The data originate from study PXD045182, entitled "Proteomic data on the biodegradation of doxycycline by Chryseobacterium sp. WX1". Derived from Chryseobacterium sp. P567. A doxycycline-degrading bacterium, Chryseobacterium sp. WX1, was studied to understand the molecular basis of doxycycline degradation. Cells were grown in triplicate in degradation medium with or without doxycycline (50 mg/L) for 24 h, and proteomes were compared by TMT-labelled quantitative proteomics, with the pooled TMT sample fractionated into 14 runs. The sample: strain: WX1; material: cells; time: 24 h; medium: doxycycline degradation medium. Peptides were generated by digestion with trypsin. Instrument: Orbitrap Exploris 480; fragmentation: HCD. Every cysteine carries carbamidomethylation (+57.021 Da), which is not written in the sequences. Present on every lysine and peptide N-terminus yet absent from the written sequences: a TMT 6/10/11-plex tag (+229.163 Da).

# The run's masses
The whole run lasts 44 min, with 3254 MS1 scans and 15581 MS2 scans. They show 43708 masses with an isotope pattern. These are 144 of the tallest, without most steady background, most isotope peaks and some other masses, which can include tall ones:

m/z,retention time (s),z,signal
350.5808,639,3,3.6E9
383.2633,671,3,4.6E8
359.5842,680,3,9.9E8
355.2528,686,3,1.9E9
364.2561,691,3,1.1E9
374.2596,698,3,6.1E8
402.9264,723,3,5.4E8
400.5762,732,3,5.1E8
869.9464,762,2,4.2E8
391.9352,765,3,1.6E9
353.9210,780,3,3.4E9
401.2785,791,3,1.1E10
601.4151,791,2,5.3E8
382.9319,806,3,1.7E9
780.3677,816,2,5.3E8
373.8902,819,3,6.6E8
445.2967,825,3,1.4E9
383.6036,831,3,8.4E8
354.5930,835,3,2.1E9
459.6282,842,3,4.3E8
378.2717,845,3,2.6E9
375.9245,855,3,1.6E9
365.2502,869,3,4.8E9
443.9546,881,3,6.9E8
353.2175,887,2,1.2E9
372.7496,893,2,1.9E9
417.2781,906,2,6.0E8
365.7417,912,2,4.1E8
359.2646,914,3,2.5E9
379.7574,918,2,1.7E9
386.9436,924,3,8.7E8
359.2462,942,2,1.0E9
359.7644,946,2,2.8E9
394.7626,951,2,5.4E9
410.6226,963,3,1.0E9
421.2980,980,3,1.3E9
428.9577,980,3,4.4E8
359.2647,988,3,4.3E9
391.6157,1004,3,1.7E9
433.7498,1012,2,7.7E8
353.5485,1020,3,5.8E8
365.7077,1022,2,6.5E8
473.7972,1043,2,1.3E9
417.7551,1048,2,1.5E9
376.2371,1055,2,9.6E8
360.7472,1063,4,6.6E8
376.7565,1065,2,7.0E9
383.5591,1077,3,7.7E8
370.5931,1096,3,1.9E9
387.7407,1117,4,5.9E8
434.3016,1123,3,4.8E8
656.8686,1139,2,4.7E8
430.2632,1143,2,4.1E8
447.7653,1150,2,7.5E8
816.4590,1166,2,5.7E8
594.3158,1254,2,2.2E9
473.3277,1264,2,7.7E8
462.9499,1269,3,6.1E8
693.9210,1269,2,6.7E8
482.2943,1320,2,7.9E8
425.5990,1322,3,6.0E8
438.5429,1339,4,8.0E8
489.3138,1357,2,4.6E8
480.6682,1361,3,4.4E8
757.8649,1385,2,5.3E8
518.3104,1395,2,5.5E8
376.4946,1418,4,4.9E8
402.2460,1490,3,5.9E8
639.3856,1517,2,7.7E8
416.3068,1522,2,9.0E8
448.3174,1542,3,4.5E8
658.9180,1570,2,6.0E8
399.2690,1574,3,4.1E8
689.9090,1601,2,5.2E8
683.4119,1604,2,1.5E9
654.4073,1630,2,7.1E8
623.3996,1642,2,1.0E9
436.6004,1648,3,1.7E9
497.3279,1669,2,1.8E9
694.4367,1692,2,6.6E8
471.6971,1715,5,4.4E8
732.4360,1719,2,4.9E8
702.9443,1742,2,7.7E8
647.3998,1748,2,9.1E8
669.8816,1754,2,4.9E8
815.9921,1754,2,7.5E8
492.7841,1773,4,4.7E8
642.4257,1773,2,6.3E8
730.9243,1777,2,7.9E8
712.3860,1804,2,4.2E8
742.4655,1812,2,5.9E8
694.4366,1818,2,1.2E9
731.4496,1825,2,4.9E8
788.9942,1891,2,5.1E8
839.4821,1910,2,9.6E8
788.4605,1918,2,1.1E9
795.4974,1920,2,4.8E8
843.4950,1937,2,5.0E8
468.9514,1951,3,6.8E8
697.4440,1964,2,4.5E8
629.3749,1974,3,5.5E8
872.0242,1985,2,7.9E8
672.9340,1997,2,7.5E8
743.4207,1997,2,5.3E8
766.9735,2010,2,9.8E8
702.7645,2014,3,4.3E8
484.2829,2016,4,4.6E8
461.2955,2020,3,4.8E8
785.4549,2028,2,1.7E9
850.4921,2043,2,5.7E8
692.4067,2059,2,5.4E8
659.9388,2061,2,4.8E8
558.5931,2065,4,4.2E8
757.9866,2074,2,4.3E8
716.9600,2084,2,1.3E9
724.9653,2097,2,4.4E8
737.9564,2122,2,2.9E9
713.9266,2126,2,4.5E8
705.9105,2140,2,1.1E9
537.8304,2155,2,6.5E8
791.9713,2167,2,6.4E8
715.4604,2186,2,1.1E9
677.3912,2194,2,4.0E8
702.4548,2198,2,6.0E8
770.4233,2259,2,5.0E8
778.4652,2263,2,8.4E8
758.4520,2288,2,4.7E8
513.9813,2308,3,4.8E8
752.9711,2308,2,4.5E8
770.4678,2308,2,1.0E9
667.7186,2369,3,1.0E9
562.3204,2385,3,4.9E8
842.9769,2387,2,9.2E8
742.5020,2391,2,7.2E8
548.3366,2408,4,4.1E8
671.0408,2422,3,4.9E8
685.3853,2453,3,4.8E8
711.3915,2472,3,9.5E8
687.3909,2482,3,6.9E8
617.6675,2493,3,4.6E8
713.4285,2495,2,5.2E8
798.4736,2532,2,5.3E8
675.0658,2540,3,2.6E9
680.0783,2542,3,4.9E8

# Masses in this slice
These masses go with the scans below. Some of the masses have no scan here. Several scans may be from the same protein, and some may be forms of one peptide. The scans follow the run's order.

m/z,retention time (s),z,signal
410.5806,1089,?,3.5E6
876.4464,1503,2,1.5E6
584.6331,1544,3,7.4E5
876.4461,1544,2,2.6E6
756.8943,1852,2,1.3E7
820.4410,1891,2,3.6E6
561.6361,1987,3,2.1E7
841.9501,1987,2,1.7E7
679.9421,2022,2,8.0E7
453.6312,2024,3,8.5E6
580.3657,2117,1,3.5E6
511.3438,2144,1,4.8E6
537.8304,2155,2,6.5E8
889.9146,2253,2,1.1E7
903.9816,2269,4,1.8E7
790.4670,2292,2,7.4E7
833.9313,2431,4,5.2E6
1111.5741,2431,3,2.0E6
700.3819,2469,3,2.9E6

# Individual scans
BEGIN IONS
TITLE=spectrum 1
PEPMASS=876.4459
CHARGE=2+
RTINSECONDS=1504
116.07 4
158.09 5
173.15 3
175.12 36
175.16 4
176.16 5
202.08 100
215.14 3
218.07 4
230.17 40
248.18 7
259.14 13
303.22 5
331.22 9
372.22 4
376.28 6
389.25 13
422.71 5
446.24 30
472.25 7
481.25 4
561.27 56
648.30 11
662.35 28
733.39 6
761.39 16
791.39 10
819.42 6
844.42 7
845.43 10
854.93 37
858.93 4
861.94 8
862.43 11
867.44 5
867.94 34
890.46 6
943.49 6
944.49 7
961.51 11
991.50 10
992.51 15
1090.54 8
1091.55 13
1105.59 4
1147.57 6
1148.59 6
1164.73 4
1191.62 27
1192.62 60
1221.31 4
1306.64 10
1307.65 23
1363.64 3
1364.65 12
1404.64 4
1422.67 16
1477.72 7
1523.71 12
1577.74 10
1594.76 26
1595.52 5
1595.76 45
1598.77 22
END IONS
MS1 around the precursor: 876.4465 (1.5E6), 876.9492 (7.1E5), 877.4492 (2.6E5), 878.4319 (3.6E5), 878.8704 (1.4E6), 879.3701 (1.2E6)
Fragment matches: 175.12 [y1] | 389.25 [y3] | 662.35 [y6] | 791.39 [y7] | 890.46 [y8] | 991.50 [y9] | 1191.62 [y11] | 1306.64 [y12] | 331.22 [b1] | 446.24 [b2] | 561.27 [b3] | 648.30 [b4] | 761.39 [b5] | 862.43 [b6] | 961.51 [b7] | 1090.54 [b8] | 1147.57 [b9] | 1363.64 [b11] | 158.09 [y1-NH3] | 259.14 [y2-NH3] | 372.22 [y3-NH3] | 1404.64 [y13-NH3] | 844.42 [b6-H2O] | 943.49 [b7-H2O] | 303.22 [a1] | 733.39 [a5] | 867.44 [parent-H2O^2] | 215.14 [internal IT] | 230.17 [cleaved tag]
Candidates, best first:
  TN[Deamidated]DSITVEGSELTR	secure
Source protein: Dipeptidase PepE (pepE, A0A411DQ97, Chryseobacterium indologenes)

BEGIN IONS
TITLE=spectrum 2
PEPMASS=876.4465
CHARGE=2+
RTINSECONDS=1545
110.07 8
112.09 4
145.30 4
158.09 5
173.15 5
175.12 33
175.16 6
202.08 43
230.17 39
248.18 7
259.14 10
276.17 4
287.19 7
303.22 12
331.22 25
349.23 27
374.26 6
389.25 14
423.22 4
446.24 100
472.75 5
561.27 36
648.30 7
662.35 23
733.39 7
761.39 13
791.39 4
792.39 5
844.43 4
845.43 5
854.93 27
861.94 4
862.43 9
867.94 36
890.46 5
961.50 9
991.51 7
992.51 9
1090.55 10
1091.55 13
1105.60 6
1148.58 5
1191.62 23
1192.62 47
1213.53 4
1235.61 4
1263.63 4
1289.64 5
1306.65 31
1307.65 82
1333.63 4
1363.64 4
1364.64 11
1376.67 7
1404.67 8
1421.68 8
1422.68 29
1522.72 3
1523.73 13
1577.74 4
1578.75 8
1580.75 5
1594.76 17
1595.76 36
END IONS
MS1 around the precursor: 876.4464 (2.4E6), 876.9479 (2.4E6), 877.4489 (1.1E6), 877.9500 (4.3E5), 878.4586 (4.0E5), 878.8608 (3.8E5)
The same precursor as scan 1. Shared peaks include that scan's y1, y3, y6, y7, y8, y9, y11 and y12.
Fragment matches: 175.12 [y1] | 276.17 [y2] | 389.25 [y3] | 662.35 [y6] | 791.39 [y7] | 890.46 [y8] | 991.51 [y9] | 1191.62 [y11] | 1306.65 [y12] | 1421.68 [y13] | 331.22 [b1] | 446.24 [b2] | 561.27 [b3] | 648.30 [b4] | 761.39 [b5] | 862.43 [b6] | 961.50 [b7] | 1090.55 [b8] | 1363.64 [b11] | 158.09 [y1-NH3] | 259.14 [y2-NH3] | 844.43 [b6-H2O] | 303.22 [a1] | 733.39 [a5] | 112.09 [imm. R-NH3] | 230.17 [cleaved tag] | 1091.55 [b8 iso1]
Candidates, best first:
  TN[Deamidated]DSITVEGSELTR	secure
Source protein: Dipeptidase PepE (pepE, A0A411DQ97, Chryseobacterium indologenes)

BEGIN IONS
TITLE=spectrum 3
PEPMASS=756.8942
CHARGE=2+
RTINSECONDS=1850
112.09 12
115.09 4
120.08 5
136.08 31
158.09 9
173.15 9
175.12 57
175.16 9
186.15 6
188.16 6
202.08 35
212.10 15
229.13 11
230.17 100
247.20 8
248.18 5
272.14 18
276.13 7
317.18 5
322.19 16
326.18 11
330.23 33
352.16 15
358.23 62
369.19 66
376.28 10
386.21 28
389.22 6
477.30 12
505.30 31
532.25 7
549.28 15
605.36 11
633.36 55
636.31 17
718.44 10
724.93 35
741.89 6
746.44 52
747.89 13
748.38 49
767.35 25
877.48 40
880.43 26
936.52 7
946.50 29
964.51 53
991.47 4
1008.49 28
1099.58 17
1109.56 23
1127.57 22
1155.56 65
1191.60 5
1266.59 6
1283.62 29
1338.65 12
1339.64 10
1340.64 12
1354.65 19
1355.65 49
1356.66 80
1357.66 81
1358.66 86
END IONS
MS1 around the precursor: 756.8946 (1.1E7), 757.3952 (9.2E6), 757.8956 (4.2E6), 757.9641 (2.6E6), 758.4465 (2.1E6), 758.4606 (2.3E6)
Fragment matches: 175.12 [y1] | 386.21 [y3] | 549.28 [y4] | 636.31 [y5] | 767.35 [y6] | 880.43 [y7] | 1008.49 [y8] | 1155.56 [y9] | 358.23 [b1] | 505.30 [b2] | 633.36 [b3] | 746.44 [b4] | 877.48 [b5] | 964.51 [b6] | 1127.57 [b7] | 158.09 [y1-NH3] | 272.14 [y2-NH3] | 369.19 [y3-NH3] | 532.25 [y4-NH3] | 991.47 [y8-NH3] | 946.50 [b6-H2O] | 1109.56 [b7-H2O] | 330.23 [a1] | 477.30 [a2] | 605.36 [a3] | 718.44 [a4] | 936.52 [a6] | 1099.58 [a7] | 747.89 [parent-H2O^2] | 748.38 [parent-NH3^2] | 212.10 [internal PN] | 276.13 [internal FQ] | 389.22 [internal FQL] | 112.09 [imm. R-NH3] | 120.08 [imm. F] | 136.08 [imm. Y] | 230.17 [cleaved tag]
Candidates, best first:
  QFQLMSYPNR	secure
Source protein: S9 family peptidase (EU348_07810, A0A411DLB3, Chryseobacterium indologenes)

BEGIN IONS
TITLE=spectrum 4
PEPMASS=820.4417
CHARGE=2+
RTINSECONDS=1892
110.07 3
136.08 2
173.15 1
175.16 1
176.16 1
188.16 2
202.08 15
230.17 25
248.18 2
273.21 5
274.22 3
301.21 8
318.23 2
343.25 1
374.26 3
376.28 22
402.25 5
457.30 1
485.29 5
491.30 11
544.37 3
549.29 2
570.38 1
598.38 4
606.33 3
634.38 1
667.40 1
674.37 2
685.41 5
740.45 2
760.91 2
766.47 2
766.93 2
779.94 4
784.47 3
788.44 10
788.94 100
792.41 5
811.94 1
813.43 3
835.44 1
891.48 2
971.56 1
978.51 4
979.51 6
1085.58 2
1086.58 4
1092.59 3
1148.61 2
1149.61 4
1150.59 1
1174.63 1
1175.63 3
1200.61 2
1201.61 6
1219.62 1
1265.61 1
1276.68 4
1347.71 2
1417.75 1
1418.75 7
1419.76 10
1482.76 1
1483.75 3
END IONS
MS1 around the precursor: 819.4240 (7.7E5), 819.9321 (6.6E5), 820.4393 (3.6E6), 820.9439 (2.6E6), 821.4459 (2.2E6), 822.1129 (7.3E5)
Fragment matches: 376.28 [y1] | 491.30 [y2] | 606.33 [y3] | 792.41 [y4] | 891.48 [y5] | 978.51 [y6] | 301.21 [b1] | 402.25 [b2] | 549.29 [b3] | 1174.63 [y8-CH4SO] | 485.29 [b3-CH4SO] | 598.38 [b4-CH4SO] | 685.41 [b5-CH4SO] | 784.47 [b6-CH4SO] | 1085.58 [b8-CH4SO] | 1200.61 [b9-CH4SO] | 273.21 [a1] | 374.26 [a2] | 788.44 [parent-CH4SO^2] | 230.17 [cleaved tag]
Candidates, best first:
  ATM[Oxidation]ISVWDDK	secure
Source protein: Gliding motility protein GldC (AOB46_04035, A0A0N0IYH9, Chryseobacterium indologenes)

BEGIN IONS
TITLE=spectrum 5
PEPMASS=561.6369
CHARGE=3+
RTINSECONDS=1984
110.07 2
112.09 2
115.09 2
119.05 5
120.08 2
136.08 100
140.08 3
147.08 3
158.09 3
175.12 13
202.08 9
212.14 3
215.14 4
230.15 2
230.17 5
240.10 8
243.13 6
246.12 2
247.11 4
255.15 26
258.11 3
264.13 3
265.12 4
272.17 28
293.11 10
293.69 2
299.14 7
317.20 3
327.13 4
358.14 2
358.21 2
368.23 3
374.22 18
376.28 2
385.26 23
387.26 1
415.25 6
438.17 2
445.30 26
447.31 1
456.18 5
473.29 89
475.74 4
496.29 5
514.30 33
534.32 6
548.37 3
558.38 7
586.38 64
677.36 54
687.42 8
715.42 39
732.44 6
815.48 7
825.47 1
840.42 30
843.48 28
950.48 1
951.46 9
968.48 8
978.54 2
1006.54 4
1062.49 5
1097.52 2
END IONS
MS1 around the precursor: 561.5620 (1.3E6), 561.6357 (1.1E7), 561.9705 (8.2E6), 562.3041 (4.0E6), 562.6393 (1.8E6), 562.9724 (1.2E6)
Fragment matches: 175.12 [y1] | 272.17 [y2] | 385.26 [y3] | 514.30 [y4] | 677.36 [y5] | 840.42 [y6] | 968.48 [y7] | 1097.52 [y8] | 317.20 [b1] | 374.22 [b2] | 473.29 [b3] | 586.38 [b4] | 715.42 [b5] | 843.48 [b6] | 1006.54 [b7] | 158.09 [y1-NH3] | 255.15 [y2-NH3] | 368.23 [y3-NH3] | 496.29 [y4-H2O] | 950.48 [y7-H2O] | 951.46 [y7-NH3] | 475.74 [y7-H2O^2] | 825.47 [b6-H2O] | 445.30 [a3] | 558.38 [a4] | 687.42 [a5] | 815.48 [a6] | 978.54 [a7] | 215.14 [internal LE-CO] | 240.10 [internal EQ-H2O] | 243.13 [internal LE] | 258.11 [internal EQ] | 265.12 [internal YE-CO] | 293.11 [internal YE] | 299.14 [internal YY-CO] | 327.13 [internal YY] | 438.17 [internal YYE-H2O] | 456.18 [internal YYE] | 112.09 [imm. R-NH3] | 136.08 [imm. Y] | 230.17 [cleaved tag]
Candidates, best first:
  SGVLEQYYEIPR	secure
Source protein: Deoxyhypusine synthase (EU348_06370, A0A411DKD4, Chryseobacterium indologenes)

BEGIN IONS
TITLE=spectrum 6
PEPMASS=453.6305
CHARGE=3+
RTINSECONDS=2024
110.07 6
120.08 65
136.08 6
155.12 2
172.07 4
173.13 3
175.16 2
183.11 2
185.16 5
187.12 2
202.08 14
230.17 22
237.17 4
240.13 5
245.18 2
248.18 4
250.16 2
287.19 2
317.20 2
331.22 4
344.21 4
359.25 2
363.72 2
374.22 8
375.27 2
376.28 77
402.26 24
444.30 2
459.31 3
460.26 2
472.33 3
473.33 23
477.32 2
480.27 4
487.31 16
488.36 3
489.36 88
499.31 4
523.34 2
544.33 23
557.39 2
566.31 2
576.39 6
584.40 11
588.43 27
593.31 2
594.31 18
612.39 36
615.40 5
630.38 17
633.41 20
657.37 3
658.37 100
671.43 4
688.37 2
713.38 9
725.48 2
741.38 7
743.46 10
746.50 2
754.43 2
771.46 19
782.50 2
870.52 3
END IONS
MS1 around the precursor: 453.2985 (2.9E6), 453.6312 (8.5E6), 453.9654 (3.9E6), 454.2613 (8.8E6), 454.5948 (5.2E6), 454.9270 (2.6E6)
Fragment matches: 376.28 [y1] | 489.36 [y2] | 245.18 [y2^2] | 588.43 [y3] | 287.19 [b1] | 374.22 [b2] | 487.31 [b3] | 544.33 [b4] | 658.37 [b5] | 771.46 [b6] | 870.52 [b7] | 359.25 [y1-NH3] | 754.43 [b6-NH3] | 459.31 [a3] | 630.38 [a5] | 743.46 [a6] | 172.07 [internal GN] | 230.17 [cleaved tag]
Candidates, best first:
  GSLGNIVLK	secure
Source protein: Vgr family protein (EG352_20480, A0AAD0YX13, Chryseobacterium indologenes)

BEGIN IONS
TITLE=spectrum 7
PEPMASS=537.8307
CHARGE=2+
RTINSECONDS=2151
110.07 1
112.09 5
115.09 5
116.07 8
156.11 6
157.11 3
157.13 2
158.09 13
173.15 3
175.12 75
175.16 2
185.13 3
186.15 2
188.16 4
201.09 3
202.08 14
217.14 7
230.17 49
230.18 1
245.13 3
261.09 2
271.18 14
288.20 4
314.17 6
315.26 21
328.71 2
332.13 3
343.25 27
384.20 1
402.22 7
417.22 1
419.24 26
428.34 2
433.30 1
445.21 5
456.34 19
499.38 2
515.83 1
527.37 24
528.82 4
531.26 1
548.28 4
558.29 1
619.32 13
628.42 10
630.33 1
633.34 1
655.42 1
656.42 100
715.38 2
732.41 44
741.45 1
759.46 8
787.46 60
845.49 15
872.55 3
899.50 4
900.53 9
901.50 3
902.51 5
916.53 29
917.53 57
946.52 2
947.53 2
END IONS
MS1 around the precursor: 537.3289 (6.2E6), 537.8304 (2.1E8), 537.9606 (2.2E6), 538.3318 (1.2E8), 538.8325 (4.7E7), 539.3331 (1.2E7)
Fragment matches: 175.12 [y1] | 288.20 [y2] | 419.24 [y3] | 548.28 [y4] | 619.32 [y5] | 732.41 [y6] | 343.25 [b1] | 456.34 [b2] | 527.37 [b3] | 656.42 [b4] | 787.46 [b5] | 900.53 [b6] | 157.11 [y1-H2O] | 158.09 [y1-NH3] | 271.18 [y2-NH3] | 402.22 [y3-NH3] | 531.26 [y4-NH3] | 715.38 [y6-NH3] | 315.26 [a1] | 428.34 [a2] | 499.38 [a3] | 628.42 [a4] | 759.46 [a5] | 872.55 [a6] | 528.82 [parent-H2O^2] | 157.13 [internal LA-CO] | 185.13 [internal LA] | 201.09 [internal AE] | 217.14 [internal MI-CO] | 245.13 [internal MI] | 261.09 [internal EM] | 314.17 [internal LAE] | 332.13 [internal AEM] | 445.21 [internal LAEM] | 112.09 [imm. R-NH3] | 230.17 [cleaved tag]
Candidates, best first:
  ILAEMIR	secure
Source protein: Deoxyhypusine synthase (EU348_06370, A0A411DKD4, Chryseobacterium indologenes)

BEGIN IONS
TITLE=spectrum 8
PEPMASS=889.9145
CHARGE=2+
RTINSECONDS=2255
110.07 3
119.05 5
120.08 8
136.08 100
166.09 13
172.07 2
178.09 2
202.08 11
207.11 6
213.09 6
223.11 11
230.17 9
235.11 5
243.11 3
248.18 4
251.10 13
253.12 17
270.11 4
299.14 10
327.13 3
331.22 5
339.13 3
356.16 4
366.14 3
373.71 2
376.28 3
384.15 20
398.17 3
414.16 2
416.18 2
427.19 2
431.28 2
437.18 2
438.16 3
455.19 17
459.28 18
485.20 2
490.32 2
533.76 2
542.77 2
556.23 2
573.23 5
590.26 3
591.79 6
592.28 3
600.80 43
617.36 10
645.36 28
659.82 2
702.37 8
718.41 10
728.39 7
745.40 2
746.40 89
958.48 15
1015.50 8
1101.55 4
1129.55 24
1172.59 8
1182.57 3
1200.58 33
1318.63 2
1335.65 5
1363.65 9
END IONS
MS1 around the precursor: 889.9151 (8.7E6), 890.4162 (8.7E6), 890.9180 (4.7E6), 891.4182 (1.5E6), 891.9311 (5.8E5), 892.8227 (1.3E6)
Fragment matches: 166.09 [y1] | 253.12 [y2] | 416.18 [y3] | 331.22 [b1] | 459.28 [b2] | 645.36 [b3] | 746.40 [b4] | 958.48 [b6] | 1015.50 [b7] | 1129.55 [b8] | 1200.58 [b9] | 1363.65 [b10] | 235.11 [y2-H2O] | 398.17 [y3-H2O] | 728.39 [b4-H2O] | 1182.57 [b9-H2O] | 431.28 [a2] | 617.36 [a3] | 718.41 [a4] | 1101.55 [a8] | 1172.59 [a9] | 1335.65 [a10] | 172.07 [internal GN] | 213.09 [internal PD] | 223.11 [internal YS-CO] | 243.11 [internal GNA] | 251.10 [internal YS] | 270.11 [internal PDG] | 299.14 [internal YY-CO] | 327.13 [internal YY] | 384.15 [internal PDGN] | 414.16 [internal YYS] | 455.19 [internal PDGNA] | 485.20 [internal AYYS] | 120.08 [imm. F] | 136.08 [imm. Y] | 230.17 [cleaved tag]
Candidates, best first:
  TQWTPDGNAYYSF	secure
Source protein: S9 family peptidase (EU348_07810, A0A411DLB3, Chryseobacterium indologenes)

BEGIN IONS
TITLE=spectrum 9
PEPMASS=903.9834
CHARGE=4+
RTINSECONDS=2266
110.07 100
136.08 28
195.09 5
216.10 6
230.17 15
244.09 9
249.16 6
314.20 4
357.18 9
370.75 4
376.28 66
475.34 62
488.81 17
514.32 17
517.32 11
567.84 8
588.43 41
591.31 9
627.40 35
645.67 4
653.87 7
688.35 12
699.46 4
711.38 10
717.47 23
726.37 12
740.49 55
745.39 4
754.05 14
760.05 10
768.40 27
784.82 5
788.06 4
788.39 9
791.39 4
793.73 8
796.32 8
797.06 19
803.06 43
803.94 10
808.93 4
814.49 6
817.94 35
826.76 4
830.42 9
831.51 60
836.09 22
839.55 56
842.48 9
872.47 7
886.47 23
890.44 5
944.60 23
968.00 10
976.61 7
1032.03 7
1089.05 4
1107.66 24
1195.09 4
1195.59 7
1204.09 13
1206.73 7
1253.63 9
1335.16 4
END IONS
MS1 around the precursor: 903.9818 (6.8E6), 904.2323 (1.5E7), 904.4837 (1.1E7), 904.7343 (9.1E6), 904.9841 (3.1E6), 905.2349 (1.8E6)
Fragment matches: 376.28 [y1] | 475.34 [y2] | 588.43 [y3] | 717.47 [y4] | 831.51 [y5] | 944.60 [y6] | 1107.66 [y7] | 1206.73 [y8] | 514.32 [b3] | 627.40 [b4] | 740.49 [b5] | 839.55 [b6] | 976.61 [b7] | 488.81 [b7^2] | 517.32 [b8^2] | 567.84 [b9^2] | 653.87 [b11^2] | 711.38 [b12^2] | 768.40 [b13^2] | 817.94 [b14^2] | 886.47 [b15^2] | 591.31 [b15^3] | 968.00 [b16^2] | 645.67 [b16^3] | 1032.03 [b17^2] | 688.35 [b17^3] | 1089.05 [b18^2] | 726.37 [b18^3] | 760.05 [b19^3] | 1204.09 [b20^2] | 803.06 [b20^3] | 1253.63 [b21^2] | 836.09 [b21^3] | 1335.16 [b22^2] | 890.44 [b22^3] | 699.46 [y4-H2O] | 814.49 [y5-NH3] | 808.93 [b14-H2O^2] | 1195.09 [b20-H2O^2] | 1195.59 [b20-NH3^2] | 195.09 [internal HG] | 216.10 [internal NT] | 244.09 [internal NE] | 357.18 [internal INE] | 110.07 [imm. H] | 136.08 [imm. Y] | 230.17 [cleaved tag]
Candidates, best first:
  GNLLLVHGTGDDNVHYQNTEVYINELVK	secure
Source protein: S9 family peptidase (EU348_07810, A0A411DLB3, Chryseobacterium indologenes)

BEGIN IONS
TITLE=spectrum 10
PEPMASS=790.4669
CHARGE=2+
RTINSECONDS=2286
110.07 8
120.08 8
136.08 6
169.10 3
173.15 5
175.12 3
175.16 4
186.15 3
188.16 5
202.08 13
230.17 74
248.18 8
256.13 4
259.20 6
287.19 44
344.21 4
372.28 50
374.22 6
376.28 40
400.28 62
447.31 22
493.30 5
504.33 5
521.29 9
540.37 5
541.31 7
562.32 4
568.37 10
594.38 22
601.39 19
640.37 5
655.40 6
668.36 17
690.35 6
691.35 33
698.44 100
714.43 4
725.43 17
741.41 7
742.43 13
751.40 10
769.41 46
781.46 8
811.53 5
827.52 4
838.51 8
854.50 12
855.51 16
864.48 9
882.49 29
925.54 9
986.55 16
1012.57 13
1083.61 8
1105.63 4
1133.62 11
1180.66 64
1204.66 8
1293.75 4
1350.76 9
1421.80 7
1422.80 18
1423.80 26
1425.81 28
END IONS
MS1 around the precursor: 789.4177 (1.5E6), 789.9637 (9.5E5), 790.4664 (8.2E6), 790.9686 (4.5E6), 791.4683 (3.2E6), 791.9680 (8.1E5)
Fragment matches: 376.28 [y1] | 447.31 [y2] | 594.38 [y3] | 838.51 [y5] | 925.54 [y6] | 1012.57 [y7] | 1083.61 [y8] | 1180.66 [y9] | 1293.75 [y10] | 287.19 [b1] | 400.28 [b2] | 568.37 [b4] | 655.40 [b5] | 742.43 [b6] | 855.51 [b7] | 986.55 [b8] | 1133.62 [b9] | 1204.66 [b10] | 259.20 [a1] | 372.28 [a2] | 540.37 [a4] | 714.43 [a6] | 827.52 [a7] | 1105.63 [a9] | 781.46 [parent-H2O^2] | 169.10 [internal PA] | 256.13 [internal PAS] | 120.08 [imm. F] | 230.17 [cleaved tag]
Candidates, best first:
  GLPASSLMFAK	secure
Source protein: S9 family peptidase (EU348_07810, A0A411DLB3, Chryseobacterium indologenes)

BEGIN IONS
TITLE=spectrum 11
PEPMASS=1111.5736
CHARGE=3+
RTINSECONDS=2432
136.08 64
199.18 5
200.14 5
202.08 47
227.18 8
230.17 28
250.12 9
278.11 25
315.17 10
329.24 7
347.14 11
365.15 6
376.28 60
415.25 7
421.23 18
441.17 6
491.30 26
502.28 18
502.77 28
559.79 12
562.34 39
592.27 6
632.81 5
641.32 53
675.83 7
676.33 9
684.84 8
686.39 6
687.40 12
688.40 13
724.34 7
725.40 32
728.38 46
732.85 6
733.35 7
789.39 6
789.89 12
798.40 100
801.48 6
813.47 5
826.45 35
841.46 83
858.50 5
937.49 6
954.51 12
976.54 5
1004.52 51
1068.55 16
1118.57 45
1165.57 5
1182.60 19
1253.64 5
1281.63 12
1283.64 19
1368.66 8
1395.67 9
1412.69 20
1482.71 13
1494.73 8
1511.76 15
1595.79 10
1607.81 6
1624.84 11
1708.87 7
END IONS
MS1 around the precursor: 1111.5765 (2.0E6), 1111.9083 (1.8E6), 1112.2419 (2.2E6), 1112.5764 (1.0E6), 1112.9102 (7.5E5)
Fragment matches: 376.28 [y1] | 491.30 [y2] | 562.34 [y3] | 725.40 [y4] | 826.45 [y5] | 954.51 [y6] | 1068.55 [y7] | 1182.60 [y8] | 1283.64 [y9] | 1412.69 [y10] | 1511.76 [y11] | 1624.84 [y12] | 415.25 [b2] | 502.28 [b3] | 728.38 [b5] | 841.46 [b6] | 1004.52 [b7] | 1118.57 [b8] | 1281.63 [b9] | 1368.66 [b10] | 1482.71 [b11] | 1595.79 [b12] | 1708.87 [b13] | 937.49 [y6-NH3] | 1165.57 [y8-NH3] | 1395.67 [y10-NH3] | 1494.73 [y11-NH3] | 1607.81 [y12-NH3] | 813.47 [a6] | 976.54 [a7] | 1253.64 [a9] | 199.18 [internal LI-CO] | 227.18 [internal LI] | 250.12 [internal YN-CO] | 278.11 [internal YN] | 315.17 [internal SNL] | 347.14 [internal NYS-H2O] | 365.15 [internal NYS] | 441.17 [internal YNY] | 136.08 [imm. Y] | 230.17 [cleaved tag]
Candidates, best first:
  ANSPELYNYSNLIIVETNNQTYADK	secure
Source protein: LysM peptidoglycan-binding domain-containing protein (EU348_17210, A0A411DU55, Chryseobacterium indologenes)

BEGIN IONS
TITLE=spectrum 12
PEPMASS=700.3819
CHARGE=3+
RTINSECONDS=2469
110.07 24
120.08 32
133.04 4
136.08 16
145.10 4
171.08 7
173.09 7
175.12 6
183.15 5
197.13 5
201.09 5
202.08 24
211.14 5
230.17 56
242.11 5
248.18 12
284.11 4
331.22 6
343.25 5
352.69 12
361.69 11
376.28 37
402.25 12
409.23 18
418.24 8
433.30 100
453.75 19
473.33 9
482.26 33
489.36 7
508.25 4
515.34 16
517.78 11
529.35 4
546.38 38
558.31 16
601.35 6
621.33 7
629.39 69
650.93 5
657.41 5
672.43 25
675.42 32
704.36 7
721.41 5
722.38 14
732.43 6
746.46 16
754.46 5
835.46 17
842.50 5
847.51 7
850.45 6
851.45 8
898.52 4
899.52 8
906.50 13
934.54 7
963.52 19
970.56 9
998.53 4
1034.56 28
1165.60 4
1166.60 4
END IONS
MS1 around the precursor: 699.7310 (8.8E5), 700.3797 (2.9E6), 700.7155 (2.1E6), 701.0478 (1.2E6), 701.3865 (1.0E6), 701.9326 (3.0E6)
Fragment matches: 376.28 [y1] | 433.30 [y2] | 546.38 [y3] | 675.42 [y4] | 746.46 [y5] | 847.51 [y6] | 934.54 [y7] | 508.25 [b2] | 621.33 [b3] | 722.38 [b4] | 835.46 [b5] | 906.50 [b6] | 963.52 [b7] | 1034.56 [b8] | 1165.60 [b9] | 529.35 [y3-NH3] | 657.41 [y4-H2O] | 704.36 [b4-H2O] | 842.50 [b6-CH4SO] | 899.52 [b7-CH4SO] | 970.56 [b8-CH4SO] | 230.17 [cleaved tag] | 1166.60 [b9 iso1]
Candidates, best first:
  M[Oxidation]MITLAGAMSTAELGK	uncertain
  MM[Oxidation]ITLAGAMSTAELGK	uncertain
Positional isomers that this scan does not fully resolve.
Source protein: Deoxyhypusine synthase (EU348_06370, A0A411DKD4, Chryseobacterium indologenes)

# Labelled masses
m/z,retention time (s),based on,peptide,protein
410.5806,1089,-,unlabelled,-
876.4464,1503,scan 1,TN[Deamidated]DSITVEGSELTR,pepE
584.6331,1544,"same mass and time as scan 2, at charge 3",TN[Deamidated]DSITVEGSELTR,pepE
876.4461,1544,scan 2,TN[Deamidated]DSITVEGSELTR,pepE
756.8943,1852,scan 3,QFQLMSYPNR,S9 family peptidase (A0A411DLB3)
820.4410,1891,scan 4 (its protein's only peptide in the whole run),ATM[Oxidation]ISVWDDK,Gliding motility protein GldC (A0A0N0IYH9) (rests on one peptide)
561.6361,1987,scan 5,SGVLEQYYEIPR,Deoxyhypusine synthase (A0A411DKD4)
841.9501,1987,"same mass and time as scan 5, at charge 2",SGVLEQYYEIPR,Deoxyhypusine synthase (A0A411DKD4)
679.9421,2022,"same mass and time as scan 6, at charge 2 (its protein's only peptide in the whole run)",GSLGNIVLK,Vgr family protein (A0AAD0YX13) (rests on one peptide)
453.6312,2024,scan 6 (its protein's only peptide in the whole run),GSLGNIVLK,Vgr family protein (A0AAD0YX13) (rests on one peptide)
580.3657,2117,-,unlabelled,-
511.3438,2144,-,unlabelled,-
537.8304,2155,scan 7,ILAEMIR,Deoxyhypusine synthase (A0A411DKD4)
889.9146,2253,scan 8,TQWTPDGNAYYSF,S9 family peptidase (A0A411DLB3)
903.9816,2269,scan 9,GNLLLVHGTGDDNVHYQNTEVYINELVK,S9 family peptidase (A0A411DLB3)
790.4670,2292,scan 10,GLPASSLMFAK,S9 family peptidase (A0A411DLB3)
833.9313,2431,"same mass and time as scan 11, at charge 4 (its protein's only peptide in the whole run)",ANSPELYNYSNLIIVETNNQTYADK,LysM peptidoglycan-binding domain-containing protein (A0A411DU55) (rests on one peptide)
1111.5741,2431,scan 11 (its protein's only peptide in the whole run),ANSPELYNYSNLIIVETNNQTYADK,LysM peptidoglycan-binding domain-containing protein (A0A411DU55) (rests on one peptide)
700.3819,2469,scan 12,M[Oxidation]MITLAGAMSTAELGK (site uncertain),Deoxyhypusine synthase (A0A411DKD4)

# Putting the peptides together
- Scans 3, 8, 9 and 10: 4 peptides of S9 family peptidase (EU348_07810, A0A411DLB3, Chryseobacterium indologenes). These scans cover residues 25-37, 119-129, 652-679 and 683-692 of its 723 residues.
- Scans 5, 7 and 12: 3 peptides of Deoxyhypusine synthase (EU348_06370, A0A411DKD4, Chryseobacterium indologenes). These scans cover residues 38-60 and 156-167 of its 324 residues.